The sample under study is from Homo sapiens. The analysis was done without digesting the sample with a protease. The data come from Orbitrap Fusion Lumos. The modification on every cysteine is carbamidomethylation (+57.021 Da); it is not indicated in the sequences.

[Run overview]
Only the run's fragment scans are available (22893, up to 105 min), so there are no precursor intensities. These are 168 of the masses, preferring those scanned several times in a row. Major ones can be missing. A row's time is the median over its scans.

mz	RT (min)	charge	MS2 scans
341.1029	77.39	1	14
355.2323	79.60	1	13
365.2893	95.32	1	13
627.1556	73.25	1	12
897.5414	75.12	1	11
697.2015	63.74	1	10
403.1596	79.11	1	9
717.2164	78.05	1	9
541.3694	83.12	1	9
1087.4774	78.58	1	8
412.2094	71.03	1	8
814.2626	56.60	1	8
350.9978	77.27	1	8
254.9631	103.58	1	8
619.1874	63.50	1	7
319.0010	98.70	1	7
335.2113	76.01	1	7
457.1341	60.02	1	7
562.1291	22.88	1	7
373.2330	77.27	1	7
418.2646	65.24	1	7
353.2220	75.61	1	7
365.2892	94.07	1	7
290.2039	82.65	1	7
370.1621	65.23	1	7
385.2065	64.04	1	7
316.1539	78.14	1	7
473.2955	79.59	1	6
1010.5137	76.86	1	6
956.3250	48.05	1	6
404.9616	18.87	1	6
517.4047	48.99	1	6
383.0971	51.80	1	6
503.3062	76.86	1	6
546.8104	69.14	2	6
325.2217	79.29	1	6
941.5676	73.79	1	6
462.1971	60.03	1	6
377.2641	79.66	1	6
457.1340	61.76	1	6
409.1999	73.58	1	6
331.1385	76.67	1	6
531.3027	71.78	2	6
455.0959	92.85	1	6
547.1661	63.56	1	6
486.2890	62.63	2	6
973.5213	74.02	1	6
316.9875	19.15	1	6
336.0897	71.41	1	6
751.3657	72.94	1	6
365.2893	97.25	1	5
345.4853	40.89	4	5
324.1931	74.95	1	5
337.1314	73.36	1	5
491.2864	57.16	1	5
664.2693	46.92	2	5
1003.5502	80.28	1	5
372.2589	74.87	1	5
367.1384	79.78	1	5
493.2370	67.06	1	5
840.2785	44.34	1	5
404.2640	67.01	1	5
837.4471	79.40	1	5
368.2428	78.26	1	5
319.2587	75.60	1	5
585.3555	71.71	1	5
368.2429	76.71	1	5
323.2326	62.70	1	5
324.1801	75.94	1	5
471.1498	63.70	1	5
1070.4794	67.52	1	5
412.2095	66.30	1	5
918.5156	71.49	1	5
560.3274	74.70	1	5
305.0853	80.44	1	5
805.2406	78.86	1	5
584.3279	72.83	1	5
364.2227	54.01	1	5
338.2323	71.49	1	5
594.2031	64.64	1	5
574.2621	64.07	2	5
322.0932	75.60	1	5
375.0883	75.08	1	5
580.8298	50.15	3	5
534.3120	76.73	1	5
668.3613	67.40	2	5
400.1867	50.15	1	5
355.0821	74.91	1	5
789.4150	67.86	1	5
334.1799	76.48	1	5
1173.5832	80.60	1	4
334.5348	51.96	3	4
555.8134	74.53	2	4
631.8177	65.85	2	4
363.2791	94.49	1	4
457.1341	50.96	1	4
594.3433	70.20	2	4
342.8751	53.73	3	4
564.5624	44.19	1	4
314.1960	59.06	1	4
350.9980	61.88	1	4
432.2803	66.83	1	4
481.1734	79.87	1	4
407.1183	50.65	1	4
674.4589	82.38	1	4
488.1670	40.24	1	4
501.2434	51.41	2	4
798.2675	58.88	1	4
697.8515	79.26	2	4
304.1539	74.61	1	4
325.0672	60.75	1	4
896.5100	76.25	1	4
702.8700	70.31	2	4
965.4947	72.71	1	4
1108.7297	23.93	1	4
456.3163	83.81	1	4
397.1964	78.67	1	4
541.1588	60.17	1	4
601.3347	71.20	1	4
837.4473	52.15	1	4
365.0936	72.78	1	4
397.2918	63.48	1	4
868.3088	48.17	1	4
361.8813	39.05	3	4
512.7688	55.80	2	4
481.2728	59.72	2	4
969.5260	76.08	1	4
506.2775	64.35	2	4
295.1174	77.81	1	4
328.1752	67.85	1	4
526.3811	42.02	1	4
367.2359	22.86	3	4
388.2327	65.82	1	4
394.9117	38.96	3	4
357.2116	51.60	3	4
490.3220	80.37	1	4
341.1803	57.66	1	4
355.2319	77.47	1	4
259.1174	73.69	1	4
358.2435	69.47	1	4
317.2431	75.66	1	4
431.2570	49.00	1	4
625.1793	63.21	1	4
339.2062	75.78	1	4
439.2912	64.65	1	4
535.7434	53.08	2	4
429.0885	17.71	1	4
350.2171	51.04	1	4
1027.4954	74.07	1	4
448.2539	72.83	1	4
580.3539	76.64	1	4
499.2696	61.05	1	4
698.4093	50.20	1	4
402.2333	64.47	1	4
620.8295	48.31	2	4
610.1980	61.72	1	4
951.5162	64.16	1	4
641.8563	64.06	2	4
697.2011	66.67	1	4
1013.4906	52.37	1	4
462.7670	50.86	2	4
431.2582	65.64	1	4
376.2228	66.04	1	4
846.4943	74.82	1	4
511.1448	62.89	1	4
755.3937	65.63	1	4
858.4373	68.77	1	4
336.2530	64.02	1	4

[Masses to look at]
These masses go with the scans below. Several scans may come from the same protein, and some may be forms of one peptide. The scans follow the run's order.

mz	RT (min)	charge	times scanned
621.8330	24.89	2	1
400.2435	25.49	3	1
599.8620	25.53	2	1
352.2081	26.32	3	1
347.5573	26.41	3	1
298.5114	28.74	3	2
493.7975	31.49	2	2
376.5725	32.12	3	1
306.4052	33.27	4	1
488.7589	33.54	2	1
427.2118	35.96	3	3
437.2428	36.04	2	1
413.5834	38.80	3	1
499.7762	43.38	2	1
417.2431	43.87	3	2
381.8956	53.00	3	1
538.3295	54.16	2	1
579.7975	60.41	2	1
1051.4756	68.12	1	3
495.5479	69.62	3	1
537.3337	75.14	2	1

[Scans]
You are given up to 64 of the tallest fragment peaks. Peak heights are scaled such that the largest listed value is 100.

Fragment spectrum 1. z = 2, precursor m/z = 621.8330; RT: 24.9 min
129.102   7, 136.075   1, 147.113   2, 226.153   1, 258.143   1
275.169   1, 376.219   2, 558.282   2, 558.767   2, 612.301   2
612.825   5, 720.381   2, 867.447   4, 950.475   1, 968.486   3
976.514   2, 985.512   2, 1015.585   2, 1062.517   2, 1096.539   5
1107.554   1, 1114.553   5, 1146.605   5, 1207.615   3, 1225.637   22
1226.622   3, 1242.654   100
Labelled peaks: 147.113 y1+, 275.169 y2+, 376.219 y3+, 720.381 b6+, 867.447 b7+, 968.486 b8+, 1096.539 b9+, 129.102 y1-H2O+, 258.143 y2-NH3+, 950.475 b8-H2O+, 612.825 p-H2O++, 1242.654 p+, 136.075 imm Y
First choice: SAYRNKFTQK
Certainty: strong
From: Carbohydrate sulfotransferase 11 (CHST11, Q9NPF2)

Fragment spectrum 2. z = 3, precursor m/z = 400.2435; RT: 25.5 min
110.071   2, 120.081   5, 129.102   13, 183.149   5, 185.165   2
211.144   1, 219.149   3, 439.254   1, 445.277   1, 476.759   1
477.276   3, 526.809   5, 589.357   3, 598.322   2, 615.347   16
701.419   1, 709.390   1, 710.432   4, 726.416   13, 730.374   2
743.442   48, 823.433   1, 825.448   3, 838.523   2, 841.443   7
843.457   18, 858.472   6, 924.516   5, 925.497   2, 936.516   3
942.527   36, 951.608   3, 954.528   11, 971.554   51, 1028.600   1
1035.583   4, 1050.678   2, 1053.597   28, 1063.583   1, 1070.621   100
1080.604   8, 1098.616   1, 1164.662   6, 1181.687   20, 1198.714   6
Labelled peaks: 743.442 y5+, 858.472 y6+, 971.554 y7+, 1070.621 y8+, 526.809 b8++, 129.102 y1-H2O+, 589.357 y4-NH3+, 726.416 y5-NH3+, 841.443 y6-NH3+, 954.528 y7-NH3+, 477.276 y7-H2O++, 1053.597 y8-NH3+, 211.144 b2-NH3+, 439.254 b4-NH3+, 1035.583 b8-NH3+, 1198.714 p+, 110.071 imm H, 120.081 imm F
First choice: KVLDHFRRK
Certainty: very strong
From: Structural maintenance of chromosomes protein 3 (SMC3, Q9UQE7)

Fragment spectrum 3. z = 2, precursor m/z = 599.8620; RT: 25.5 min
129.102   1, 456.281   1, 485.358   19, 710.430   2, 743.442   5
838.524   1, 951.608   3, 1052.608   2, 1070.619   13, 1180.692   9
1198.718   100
Labelled peaks: 743.442 y5+, 1070.619 y8+, 456.281 b4+, 1052.608 b8+, 129.102 y1-H2O+, 1198.718 p+
First choice: KVLDHFRRK
Certainty: strong
From: Structural maintenance of chromosomes protein 3 (SMC3, Q9UQE7)

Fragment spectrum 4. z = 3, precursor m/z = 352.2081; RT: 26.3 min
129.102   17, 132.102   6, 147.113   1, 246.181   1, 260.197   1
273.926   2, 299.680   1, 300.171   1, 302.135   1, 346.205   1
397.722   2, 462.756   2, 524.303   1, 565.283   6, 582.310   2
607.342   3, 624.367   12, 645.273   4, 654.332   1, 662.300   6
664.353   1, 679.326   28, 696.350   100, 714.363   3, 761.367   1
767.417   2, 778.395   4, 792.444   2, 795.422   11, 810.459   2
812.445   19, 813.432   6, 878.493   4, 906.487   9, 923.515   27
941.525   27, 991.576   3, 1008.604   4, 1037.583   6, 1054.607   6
Labelled peaks: 132.102 y1+, 260.197 y2+, 524.303 b4+, 696.350 b6+, 795.422 b7+, 923.515 b8+, 679.326 b6-NH3+, 778.395 b7-NH3+, 906.487 b8-NH3+, 346.205 p-H2O+++, 1054.607 p+, 582.310 int PRRGD
First choice: NPRRGDVKL
Certainty: very strong
From: Protein angel homolog 1 (ANGEL1, Q9UNK9)

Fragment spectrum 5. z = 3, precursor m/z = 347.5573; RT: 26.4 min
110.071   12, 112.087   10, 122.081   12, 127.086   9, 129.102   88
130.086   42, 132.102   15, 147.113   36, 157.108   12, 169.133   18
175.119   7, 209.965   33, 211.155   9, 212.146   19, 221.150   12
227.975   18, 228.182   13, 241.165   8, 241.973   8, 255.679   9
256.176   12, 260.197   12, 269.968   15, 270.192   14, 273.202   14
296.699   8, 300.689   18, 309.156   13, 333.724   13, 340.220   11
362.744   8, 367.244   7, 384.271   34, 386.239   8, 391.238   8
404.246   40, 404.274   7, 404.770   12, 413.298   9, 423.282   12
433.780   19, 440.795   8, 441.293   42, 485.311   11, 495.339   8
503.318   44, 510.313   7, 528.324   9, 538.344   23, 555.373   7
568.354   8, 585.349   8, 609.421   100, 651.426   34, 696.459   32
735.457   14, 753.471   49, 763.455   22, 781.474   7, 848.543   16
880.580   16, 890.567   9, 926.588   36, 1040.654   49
Labelled peaks: 147.113 y1+, 260.197 y2+, 404.246 y4+, 503.318 y5+, 300.689 y6++, 256.176 b2+, 384.271 b3+, 441.293 b4+, 221.150 b4++, 538.344 b5+, 781.474 b8+, 391.238 b8++, 129.102 y1-H2O+, 130.086 y1-NH3+, 386.239 y4-H2O+, 485.311 y5-H2O+, 433.780 y9-H2O++, 367.244 b3-NH3+, 423.282 b4-H2O+, 212.146 b4-H2O++, 763.455 b8-H2O+, 228.182 a2+, 413.298 a4+, 753.471 a8+, 1040.654 p+, 112.087 imm R-NH3
First choice: RVKGPVGSLK
Certainty: very strong
From: Ubiquitin carboxyl-terminal hydrolase 47 (USP47, Q96K76)

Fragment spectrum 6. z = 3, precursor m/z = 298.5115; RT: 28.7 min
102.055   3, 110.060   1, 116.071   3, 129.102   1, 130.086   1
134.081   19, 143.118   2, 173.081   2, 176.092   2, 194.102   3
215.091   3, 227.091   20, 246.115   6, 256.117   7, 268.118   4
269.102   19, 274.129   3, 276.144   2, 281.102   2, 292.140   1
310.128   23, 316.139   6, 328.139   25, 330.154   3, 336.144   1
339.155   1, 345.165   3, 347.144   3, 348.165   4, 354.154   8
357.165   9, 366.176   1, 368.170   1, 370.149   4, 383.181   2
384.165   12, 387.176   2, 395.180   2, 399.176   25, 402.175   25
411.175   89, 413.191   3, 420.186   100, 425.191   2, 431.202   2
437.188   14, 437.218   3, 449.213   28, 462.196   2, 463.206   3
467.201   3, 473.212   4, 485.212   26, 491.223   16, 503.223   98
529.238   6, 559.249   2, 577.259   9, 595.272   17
Labelled peaks: 129.102 y1-H2O+, 130.086 y1-NH3+, 143.118 a2+
First choice: AVGPHLTAK
Certainty: weak
From: Tumor necrosis factor alpha-induced protein 8-like protein 1 (TNFAIP8L1, Q8WVP5), if the peptide is right

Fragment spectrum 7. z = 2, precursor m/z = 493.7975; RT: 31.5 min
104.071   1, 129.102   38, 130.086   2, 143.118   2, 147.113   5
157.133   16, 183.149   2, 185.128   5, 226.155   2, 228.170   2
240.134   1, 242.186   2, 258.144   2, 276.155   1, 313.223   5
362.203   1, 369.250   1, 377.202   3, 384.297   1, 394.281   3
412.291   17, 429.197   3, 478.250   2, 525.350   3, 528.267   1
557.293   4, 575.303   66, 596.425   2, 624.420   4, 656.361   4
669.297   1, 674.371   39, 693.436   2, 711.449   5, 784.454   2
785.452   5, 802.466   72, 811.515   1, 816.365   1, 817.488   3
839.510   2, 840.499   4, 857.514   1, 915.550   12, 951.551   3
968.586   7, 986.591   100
Labelled peaks: 147.113 y1+, 276.155 y2+, 377.202 y3+, 478.250 y4+, 575.303 y5+, 674.371 y6+, 802.466 y7+, 915.550 y8+, 185.128 b2+, 313.223 b3+, 412.291 b4+, 129.102 y1-H2O+, 130.086 y1-NH3+, 258.144 y2-H2O+, 557.293 y5-H2O+, 656.361 y6-H2O+, 784.454 y7-H2O+, 394.281 b4-H2O+, 157.133 a2+, 384.297 a4+, 986.591 p+, 228.170 int KV, 242.186 int LK, 429.197 int PTTE
First choice: ALKVPTTEK
Certainty: very strong
From: Eukaryotic translation initiation factor 4 gamma 1 (EIF4G1, Q04637)

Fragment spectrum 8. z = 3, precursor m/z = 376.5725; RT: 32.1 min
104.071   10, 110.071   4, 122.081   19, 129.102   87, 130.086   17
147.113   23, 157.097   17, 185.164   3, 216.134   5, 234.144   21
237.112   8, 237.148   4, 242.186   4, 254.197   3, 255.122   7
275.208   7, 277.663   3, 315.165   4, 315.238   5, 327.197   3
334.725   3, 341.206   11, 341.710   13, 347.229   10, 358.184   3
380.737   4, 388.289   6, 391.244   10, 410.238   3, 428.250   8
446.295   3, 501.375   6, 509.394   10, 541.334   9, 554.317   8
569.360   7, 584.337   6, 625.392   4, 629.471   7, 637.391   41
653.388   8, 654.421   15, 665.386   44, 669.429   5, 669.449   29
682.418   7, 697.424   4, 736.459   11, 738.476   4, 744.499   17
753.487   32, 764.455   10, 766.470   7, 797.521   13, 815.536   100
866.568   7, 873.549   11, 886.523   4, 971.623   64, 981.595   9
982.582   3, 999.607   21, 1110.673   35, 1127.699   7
Labelled peaks: 147.113 y1+, 234.144 y2+, 347.229 y3+, 446.295 y4+, 886.523 y7+, 999.607 y8+, 242.186 b2+, 682.418 b5+, 341.710 b5++, 391.244 b6++, 981.595 b8+, 129.102 y1-H2O+, 130.086 y1-NH3+, 216.134 y2-H2O+, 982.582 y8-NH3+, 665.386 b5-NH3+, 764.455 b6-NH3+, 654.421 a5+, 1127.699 p+, 554.317 int LRFH, 110.071 imm H
First choice: KLRFHVLSK
Certainty: very strong
From: Protein AATF (AATF, Q9NY61)

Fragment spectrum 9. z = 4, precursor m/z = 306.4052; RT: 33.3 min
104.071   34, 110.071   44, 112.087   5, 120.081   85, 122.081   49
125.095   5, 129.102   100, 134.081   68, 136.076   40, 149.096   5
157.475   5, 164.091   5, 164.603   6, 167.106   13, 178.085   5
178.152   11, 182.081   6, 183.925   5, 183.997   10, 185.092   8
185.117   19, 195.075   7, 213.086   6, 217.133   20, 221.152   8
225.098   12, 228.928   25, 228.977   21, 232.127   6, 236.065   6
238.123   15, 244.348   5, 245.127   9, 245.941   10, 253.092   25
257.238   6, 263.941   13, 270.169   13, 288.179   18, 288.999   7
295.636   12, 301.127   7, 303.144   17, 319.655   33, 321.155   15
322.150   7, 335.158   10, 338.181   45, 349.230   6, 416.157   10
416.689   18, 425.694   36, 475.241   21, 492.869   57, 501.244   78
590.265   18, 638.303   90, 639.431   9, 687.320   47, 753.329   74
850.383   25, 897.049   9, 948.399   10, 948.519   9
Labelled peaks: 182.081 y1+, 338.181 y2+, 501.244 y3+, 638.303 y4+, 319.655 y4++, 753.329 y5+, 850.383 y6+, 425.694 y6++, 245.127 b2+, 321.155 y2-NH3+, 416.689 y6-H2O++, 217.133 a2+, 185.092 int PD-CO, 213.086 int PD, 225.098 int DH-CO, 253.092 int DH, 301.127 int HY, 416.157 int DHY, 110.071 imm H, 112.087 imm R-NH3, 120.081 imm F, 136.076 imm Y
First choice: PFKPDHYRY
Certainty: very strong
From: Adenosylhomocysteinase (AHCY, P23526)

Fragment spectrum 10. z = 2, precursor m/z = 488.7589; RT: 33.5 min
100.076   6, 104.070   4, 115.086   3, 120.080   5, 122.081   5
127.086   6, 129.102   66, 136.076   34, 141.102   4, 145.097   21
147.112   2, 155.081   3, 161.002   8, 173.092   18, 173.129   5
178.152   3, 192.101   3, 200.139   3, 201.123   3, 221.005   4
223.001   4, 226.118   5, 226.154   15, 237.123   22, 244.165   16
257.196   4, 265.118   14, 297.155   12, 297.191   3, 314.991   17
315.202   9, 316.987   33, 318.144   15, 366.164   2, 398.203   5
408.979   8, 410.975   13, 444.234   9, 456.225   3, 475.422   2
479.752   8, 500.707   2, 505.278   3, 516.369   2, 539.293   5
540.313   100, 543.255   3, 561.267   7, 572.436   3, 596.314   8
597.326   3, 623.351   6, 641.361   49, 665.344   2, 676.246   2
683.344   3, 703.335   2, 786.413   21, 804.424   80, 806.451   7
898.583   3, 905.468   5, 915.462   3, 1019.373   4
Labelled peaks: 147.112 y1+, 244.165 y2+, 315.202 y3+, 540.313 y5+, 641.361 y6+, 804.424 y7+, 905.468 y8+, 173.092 b2+, 129.102 y1-H2O+, 226.154 y2-H2O+, 297.191 y3-H2O+, 623.351 y6-H2O+, 786.413 y7-H2O+, 444.234 y8-H2O++, 155.081 b2-H2O+, 318.144 b3-H2O+, 145.097 a2+, 479.752 p-H2O++, 226.118 int PQ, 237.123 int TY-CO, 265.118 int TY, 297.155 int PQA, 366.164 int TYT, 398.203 int TPQA, 136.076 imm Y
First choice: ATYTPQAPK
Certainty: very strong
From: Pleckstrin homology domain-containing family O member 1 (PLEKHO1, Q53GL0)

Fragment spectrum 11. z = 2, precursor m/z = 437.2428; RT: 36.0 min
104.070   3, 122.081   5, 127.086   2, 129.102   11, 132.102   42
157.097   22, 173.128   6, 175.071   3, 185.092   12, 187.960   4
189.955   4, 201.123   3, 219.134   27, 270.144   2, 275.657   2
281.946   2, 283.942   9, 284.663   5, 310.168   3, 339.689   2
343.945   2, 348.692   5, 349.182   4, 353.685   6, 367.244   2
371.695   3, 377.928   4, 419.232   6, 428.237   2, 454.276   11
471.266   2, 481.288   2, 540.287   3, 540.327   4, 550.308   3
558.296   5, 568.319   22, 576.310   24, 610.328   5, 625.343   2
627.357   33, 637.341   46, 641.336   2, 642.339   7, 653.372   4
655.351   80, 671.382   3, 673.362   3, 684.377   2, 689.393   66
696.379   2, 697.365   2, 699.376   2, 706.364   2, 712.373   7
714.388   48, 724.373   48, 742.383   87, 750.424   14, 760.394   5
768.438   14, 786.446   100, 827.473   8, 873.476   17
Labelled peaks: 132.102 y1+, 219.134 y2+, 576.310 y6+, 689.393 y7+, 786.446 y8+, 185.092 b2+, 454.276 b4+, 568.319 b6+, 284.663 b6++, 655.351 b7+, 742.383 b8+, 371.695 b8++, 201.123 y2-H2O+, 558.296 y6-H2O+, 671.382 y7-H2O+, 768.438 y8-H2O+, 550.308 b6-H2O+, 275.657 b6-H2O++, 637.341 b7-H2O+, 724.373 b8-H2O+, 157.097 a2+, 540.327 a6+, 627.357 a7+, 714.388 a8+, 428.237 p-H2O++, 873.476 p+, 175.071 int SS, 367.244 int PLR, 481.288 int PLRGG
First choice: SPLRGGSSL
Certainty: very strong
From: Ephrin-A4 (EFNA4, P52798)

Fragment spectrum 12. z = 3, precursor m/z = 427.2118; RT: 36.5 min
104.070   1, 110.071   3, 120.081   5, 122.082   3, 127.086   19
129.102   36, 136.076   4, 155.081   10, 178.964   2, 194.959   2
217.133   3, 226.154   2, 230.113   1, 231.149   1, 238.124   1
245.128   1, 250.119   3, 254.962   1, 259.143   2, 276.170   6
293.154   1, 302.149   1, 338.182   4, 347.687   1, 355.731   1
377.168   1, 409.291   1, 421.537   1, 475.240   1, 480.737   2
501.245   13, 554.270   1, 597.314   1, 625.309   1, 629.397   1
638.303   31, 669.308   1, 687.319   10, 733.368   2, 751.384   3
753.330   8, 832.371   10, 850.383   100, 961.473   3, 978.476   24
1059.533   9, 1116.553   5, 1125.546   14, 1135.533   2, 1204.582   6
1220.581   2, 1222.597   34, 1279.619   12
Relative to scan 9, this peptide measures about 57.02 Da heavier. Shared peaks include that scan's y2+, y3+, y4+, y5+ and y6+. Moved by the same mass: scan 9's b2+ to 302.149 (b3+ here).
Labelled peaks: 338.182 y2+, 501.245 y3+, 638.303 y4+, 753.330 y5+, 377.168 y5++, 850.383 y6+, 978.476 y7+, 1125.546 y8+, 1222.597 y9+, 155.081 b2+, 302.149 b3+, 832.371 y6-H2O+, 480.737 y7-H2O++, 554.270 y8-H2O++, 1204.582 y9-H2O+, 127.086 a2+, 421.537 p-NH3+++, 1279.619 p+, 217.133 int PF-CO, 226.154 int KP, 245.128 int PF, 276.170 int FK, 669.308 int PDHYR, 110.071 imm H, 120.081 imm F, 136.076 imm Y
First choice: GPFKPDHYRY
Certainty: very strong
From: Adenosylhomocysteinase (AHCY, P23526)

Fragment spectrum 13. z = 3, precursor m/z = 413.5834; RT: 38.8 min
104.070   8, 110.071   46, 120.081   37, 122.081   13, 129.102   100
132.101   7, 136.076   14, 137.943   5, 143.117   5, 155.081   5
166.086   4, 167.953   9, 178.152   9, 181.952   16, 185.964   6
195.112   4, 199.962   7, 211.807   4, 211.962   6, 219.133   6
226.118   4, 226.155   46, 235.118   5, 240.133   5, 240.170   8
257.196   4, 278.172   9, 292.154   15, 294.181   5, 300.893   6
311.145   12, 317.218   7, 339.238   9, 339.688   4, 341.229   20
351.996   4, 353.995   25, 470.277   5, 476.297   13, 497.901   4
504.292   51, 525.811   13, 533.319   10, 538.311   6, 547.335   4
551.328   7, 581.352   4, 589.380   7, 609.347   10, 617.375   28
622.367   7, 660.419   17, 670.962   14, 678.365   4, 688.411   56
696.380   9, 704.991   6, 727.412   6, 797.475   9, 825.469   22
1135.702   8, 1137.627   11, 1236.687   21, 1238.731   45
Labelled peaks: 317.218 y3+, 551.328 y5+, 622.367 y6+, 341.229 b3+, 504.292 b4+, 617.375 b5+, 688.411 b6+, 825.469 b7+, 525.811 b9++, 476.297 a4+, 589.380 a5+, 660.419 a6+, 797.475 a7+, 1238.731 p+, 339.238 int PKL, 110.071 imm H, 136.076 imm Y
First choice: RLAYIAHPKLG
Certainty: very strong
From: Large ribosomal subunit protein eL29 (RPL29, P47914)

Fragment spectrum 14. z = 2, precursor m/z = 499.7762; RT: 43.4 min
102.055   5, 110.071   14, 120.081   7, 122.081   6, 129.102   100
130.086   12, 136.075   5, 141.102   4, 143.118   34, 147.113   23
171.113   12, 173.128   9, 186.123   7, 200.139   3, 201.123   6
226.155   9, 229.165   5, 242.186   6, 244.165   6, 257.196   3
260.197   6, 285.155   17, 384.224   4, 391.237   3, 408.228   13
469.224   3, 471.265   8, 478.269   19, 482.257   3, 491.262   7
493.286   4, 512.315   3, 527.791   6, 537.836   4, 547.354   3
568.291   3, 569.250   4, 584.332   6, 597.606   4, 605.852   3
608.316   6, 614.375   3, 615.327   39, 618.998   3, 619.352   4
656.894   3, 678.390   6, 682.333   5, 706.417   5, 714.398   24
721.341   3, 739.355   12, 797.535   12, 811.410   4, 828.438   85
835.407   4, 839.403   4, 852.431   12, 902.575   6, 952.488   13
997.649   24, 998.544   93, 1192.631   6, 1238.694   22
Labelled peaks: 147.113 y1+, 260.197 y2+, 391.237 y3+, 478.269 y4+, 615.327 y5+, 714.398 y6+, 828.438 y7+, 471.265 y8++, 171.113 b2+, 285.155 b3+, 384.224 b4+, 608.316 b6+, 739.355 b7+, 852.431 b8+, 129.102 y1-H2O+, 130.086 y1-NH3+, 242.186 y2-H2O+, 811.410 y7-NH3+, 721.341 b7-H2O+, 835.407 b8-NH3+, 143.118 a2+, 491.262 p-NH3++, 998.544 p+, 469.224 int HSML, 110.071 imm H
First choice: GLNVHSMLK
Certainty: very strong
From: Large ribosomal subunit protein uL4m (MRPL4, Q9BYD3)

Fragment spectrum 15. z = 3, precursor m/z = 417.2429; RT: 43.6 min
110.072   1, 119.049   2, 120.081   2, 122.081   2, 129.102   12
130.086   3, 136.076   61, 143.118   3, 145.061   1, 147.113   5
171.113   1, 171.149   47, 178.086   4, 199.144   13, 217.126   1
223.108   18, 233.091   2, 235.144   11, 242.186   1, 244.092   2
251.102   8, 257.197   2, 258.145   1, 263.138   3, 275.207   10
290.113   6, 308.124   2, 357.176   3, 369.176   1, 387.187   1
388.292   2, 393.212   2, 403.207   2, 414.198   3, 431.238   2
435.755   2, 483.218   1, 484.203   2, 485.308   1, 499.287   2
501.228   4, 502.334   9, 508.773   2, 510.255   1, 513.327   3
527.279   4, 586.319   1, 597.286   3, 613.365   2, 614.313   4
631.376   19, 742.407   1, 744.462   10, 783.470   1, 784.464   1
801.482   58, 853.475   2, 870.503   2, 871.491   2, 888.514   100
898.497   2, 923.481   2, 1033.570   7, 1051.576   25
Labelled peaks: 147.113 y1+, 275.207 y2+, 388.292 y3+, 502.334 y4+, 631.376 y5+, 744.462 y6+, 801.482 y7+, 888.514 y8+, 1051.576 y9+, 199.144 b2+, 129.102 y1-H2O+, 130.086 y1-NH3+, 257.197 y2-H2O+, 485.308 y4-NH3+, 613.365 y5-H2O+, 783.470 y7-H2O+, 870.503 y8-H2O+, 871.491 y8-NH3+, 435.755 y8-H2O++, 1033.570 y9-H2O+, 171.149 a2+, 143.118 int GL-CO, 145.061 int SG, 171.113 int GL, 223.108 int YS-CO, 233.091 int YS-H2O, 235.144 int VY-CO, 242.186 int IK, 244.092 int EN, 251.102 int YS, 258.145 int SGL, 263.138 int VY, 290.113 int YSG-H2O, 308.124 int YSG, 357.176 int LEN, 387.187 int SGLE, 414.198 int GLEN, 136.076 imm Y
First choice: VVYSGLENIKK
Certainty: very strong
From: NmrA-like family domain-containing protein 1 (NMRAL1, Q9HBL8)

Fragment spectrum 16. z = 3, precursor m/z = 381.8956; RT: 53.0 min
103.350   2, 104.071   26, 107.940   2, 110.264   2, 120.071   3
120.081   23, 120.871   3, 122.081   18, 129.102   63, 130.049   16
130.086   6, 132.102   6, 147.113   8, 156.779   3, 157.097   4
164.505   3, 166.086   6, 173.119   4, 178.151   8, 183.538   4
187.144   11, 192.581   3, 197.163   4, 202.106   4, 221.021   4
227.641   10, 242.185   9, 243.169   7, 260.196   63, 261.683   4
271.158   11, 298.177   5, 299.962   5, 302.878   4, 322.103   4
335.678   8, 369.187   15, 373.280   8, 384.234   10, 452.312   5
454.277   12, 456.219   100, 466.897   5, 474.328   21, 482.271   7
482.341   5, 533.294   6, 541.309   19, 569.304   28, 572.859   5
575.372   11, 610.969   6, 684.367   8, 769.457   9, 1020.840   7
Labelled peaks: 132.102 y1+, 260.196 y2+, 373.280 y3+, 187.144 y3++, 474.328 y4+, 575.372 y5+, 456.219 b4+, 569.304 b5+, 335.678 b6++, 242.185 y2-H2O+, 243.169 y2-NH3+, 157.097 a2+, 541.309 a5+, 369.187 int PRD, 482.271 int PRDI, 684.367 int PRDITT
First choice: SPRDITTIKL
Certainty: very strong
From: Peroxisomal biogenesis factor 3 (PEX3, P56589)

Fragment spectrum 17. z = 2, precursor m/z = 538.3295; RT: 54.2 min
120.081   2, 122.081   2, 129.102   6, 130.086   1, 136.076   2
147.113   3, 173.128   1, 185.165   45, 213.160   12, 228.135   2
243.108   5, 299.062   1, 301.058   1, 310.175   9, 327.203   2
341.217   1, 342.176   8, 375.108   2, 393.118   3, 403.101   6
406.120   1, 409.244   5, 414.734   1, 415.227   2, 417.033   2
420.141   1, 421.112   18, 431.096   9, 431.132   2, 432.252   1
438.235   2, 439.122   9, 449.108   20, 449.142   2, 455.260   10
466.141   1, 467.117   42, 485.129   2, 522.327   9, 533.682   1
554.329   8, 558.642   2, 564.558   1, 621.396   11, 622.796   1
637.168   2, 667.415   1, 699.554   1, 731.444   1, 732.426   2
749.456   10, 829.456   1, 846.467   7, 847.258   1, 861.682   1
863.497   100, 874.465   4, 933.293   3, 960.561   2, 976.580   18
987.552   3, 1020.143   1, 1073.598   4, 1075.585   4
Labelled peaks: 147.113 y1+, 522.327 y4+, 621.396 y5+, 863.497 y8+, 432.252 y8++, 213.160 b2+, 341.217 b4+, 455.260 b5+, 554.329 b6+, 129.102 y1-H2O+, 130.086 y1-NH3+, 846.467 y8-NH3+, 438.235 b5-NH3+, 185.165 a2+, 228.135 int VAG, 243.108 int AGN, 342.176 int VAGN, 136.076 imm Y
First choice: LVAGNVYIVK
Certainty: strong
Next best: LVAGNVIYVK, very weak
From: Protogenin (PRTG, Q2VWP7)

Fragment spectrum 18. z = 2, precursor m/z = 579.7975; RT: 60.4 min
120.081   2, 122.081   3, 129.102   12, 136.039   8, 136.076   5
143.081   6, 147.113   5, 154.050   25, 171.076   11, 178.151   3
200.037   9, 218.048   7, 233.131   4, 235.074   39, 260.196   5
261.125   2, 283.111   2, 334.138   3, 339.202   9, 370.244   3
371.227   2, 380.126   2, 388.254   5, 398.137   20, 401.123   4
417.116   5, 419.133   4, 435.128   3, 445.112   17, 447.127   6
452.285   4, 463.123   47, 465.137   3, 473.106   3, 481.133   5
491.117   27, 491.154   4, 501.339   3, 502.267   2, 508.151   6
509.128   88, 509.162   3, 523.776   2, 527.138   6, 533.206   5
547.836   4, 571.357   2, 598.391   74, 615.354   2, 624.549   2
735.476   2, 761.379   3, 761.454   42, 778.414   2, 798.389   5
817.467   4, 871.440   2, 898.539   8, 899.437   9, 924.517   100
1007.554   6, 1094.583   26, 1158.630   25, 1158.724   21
Labelled peaks: 147.113 y1+, 260.196 y2+, 388.254 y3+, 501.339 y4+, 598.391 y5+, 761.454 y6+, 924.517 y7+, 235.074 b2+, 398.137 b3+, 129.102 y1-H2O+, 370.244 y3-H2O+, 371.227 y3-NH3+, 1007.554 y8-CH4SO+, 171.076 b2-CH4SO+, 334.138 b3-CH4SO+, 380.126 b3-H2O+, 339.202 int PLQ, 452.285 int PLQL, 502.267 int YPLQ, 136.076 imm Y
First choice: SM[Oxidation]YYPLQLK
Certainty: very strong
From: Glucoside xylosyltransferase 2 (GXYLT2, A0PJZ3)

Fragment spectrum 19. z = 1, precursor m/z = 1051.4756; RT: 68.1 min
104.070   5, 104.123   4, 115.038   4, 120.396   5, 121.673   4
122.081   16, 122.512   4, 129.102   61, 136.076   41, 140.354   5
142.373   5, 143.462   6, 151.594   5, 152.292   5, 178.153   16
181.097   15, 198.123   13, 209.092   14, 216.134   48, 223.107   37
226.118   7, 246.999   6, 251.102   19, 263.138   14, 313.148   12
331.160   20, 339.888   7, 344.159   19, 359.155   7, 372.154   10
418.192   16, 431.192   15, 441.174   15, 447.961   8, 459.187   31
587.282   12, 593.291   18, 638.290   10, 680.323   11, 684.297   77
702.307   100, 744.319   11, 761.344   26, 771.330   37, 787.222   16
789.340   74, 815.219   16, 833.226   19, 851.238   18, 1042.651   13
Labelled peaks: 263.138 y2+, 593.291 y5+, 680.323 y6+, 209.092 b2+, 372.154 b3+, 459.187 b4+, 587.282 b5+, 702.307 b6+, 789.340 b7+, 441.174 b4-H2O+, 684.297 b6-H2O+, 771.330 b7-H2O+, 181.097 a2+, 344.159 a3+, 431.192 a4+, 761.344 a7+, 198.123 int SK-H2O, 216.134 int SK, 223.107 int YS-CO, 251.102 int YS, 313.148 int SKD-H2O, 331.160 int SKD, 418.192 int SKDS, 136.076 imm Y
First choice: [Gln->pyro-Glu]-QPYSKDSPF
Certainty: very strong
From: DNA repair protein XRCC1 (XRCC1, P18887)

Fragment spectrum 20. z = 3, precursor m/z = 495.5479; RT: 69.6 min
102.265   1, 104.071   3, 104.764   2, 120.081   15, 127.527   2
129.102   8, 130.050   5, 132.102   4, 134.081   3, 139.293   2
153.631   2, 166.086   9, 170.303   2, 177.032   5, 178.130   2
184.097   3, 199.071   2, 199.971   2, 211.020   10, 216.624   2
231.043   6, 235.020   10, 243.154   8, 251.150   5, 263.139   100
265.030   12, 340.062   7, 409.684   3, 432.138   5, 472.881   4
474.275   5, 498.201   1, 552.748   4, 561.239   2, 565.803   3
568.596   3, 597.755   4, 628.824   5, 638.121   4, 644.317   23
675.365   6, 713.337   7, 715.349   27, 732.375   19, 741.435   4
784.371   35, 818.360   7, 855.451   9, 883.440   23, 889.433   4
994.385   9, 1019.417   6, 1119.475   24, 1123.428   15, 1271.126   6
Labelled peaks: nothing assigned
First choice: no peptide assigned

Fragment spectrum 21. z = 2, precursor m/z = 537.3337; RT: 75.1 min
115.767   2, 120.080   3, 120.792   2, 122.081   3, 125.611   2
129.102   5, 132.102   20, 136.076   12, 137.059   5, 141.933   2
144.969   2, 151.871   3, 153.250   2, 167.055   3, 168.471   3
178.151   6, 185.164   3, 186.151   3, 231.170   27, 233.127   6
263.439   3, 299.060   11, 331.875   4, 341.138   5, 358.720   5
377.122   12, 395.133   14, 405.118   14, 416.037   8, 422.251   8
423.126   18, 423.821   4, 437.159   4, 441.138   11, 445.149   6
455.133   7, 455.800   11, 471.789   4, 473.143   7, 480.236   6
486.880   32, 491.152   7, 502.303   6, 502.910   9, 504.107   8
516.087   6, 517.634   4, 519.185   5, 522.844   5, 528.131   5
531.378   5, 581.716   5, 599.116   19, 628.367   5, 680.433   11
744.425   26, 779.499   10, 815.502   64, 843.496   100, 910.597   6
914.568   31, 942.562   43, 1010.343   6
Labelled peaks: 132.102 y1+, 231.170 y2+, 910.597 y8+, 455.800 y8++, 502.303 b4+, 744.425 b6+, 843.496 b7+, 422.251 b7++, 942.562 b8+, 471.789 b8++, 233.127 a2+, 815.502 a7+, 914.568 a8+, 680.433 int PLKEIV, 136.076 imm Y
First choice: YPLKEIVVI
Certainty: moderate
From: Isoleucine--tRNA ligase, cytoplasmic (IARS1, P41252), if the peptide is right

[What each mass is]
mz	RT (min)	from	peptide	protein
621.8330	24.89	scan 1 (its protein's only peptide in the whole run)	SAYRNKFTQK	CHST11 (rests on one peptide)
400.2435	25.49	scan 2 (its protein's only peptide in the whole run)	KVLDHFRRK	SMC3 (rests on one peptide)
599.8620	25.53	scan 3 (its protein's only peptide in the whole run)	KVLDHFRRK	SMC3 (rests on one peptide)
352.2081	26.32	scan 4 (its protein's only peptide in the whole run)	NPRRGDVKL	ANGEL1 (rests on one peptide)
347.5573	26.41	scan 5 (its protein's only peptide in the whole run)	RVKGPVGSLK	USP47 (rests on one peptide)
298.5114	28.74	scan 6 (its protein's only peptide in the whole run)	AVGPHLTAK (uncertain)	TNFAIP8L1, if the peptide is right (rests on one peptide)
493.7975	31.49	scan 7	ALKVPTTEK	EIF4G1
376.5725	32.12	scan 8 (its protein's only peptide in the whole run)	KLRFHVLSK	AATF (rests on one peptide)
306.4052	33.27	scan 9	PFKPDHYRY	AHCY
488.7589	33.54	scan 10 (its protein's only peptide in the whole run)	ATYTPQAPK	PLEKHO1 (rests on one peptide)
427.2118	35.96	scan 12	GPFKPDHYRY	AHCY
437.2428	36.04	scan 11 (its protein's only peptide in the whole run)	SPLRGGSSL	EFNA4 (rests on one peptide)
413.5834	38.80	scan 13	RLAYIAHPKLG	RPL29
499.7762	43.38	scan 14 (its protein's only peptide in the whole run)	GLNVHSMLK	MRPL4 (rests on one peptide)
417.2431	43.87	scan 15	VVYSGLENIKK	NMRAL1
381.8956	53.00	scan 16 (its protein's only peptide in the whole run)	SPRDITTIKL	PEX3 (rests on one peptide)
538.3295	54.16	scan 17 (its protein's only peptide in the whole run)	LVAGNVYIVK	PRTG (rests on one peptide)
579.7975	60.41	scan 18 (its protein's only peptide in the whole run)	SM[Oxidation]YYPLQLK	GXYLT2 (rests on one peptide)
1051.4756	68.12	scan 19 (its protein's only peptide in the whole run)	[Gln->pyro-Glu]-QPYSKDSPF	XRCC1 (rests on one peptide)
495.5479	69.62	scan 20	unknown	-
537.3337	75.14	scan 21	YPLKEIVVI (uncertain)	IARS1, if the peptide is right

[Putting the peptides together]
- Scans 9 and 12: 2 peptides of Adenosylhomocysteinase (AHCY, P23526). These scans cover residues 423-432 of its 432 residues.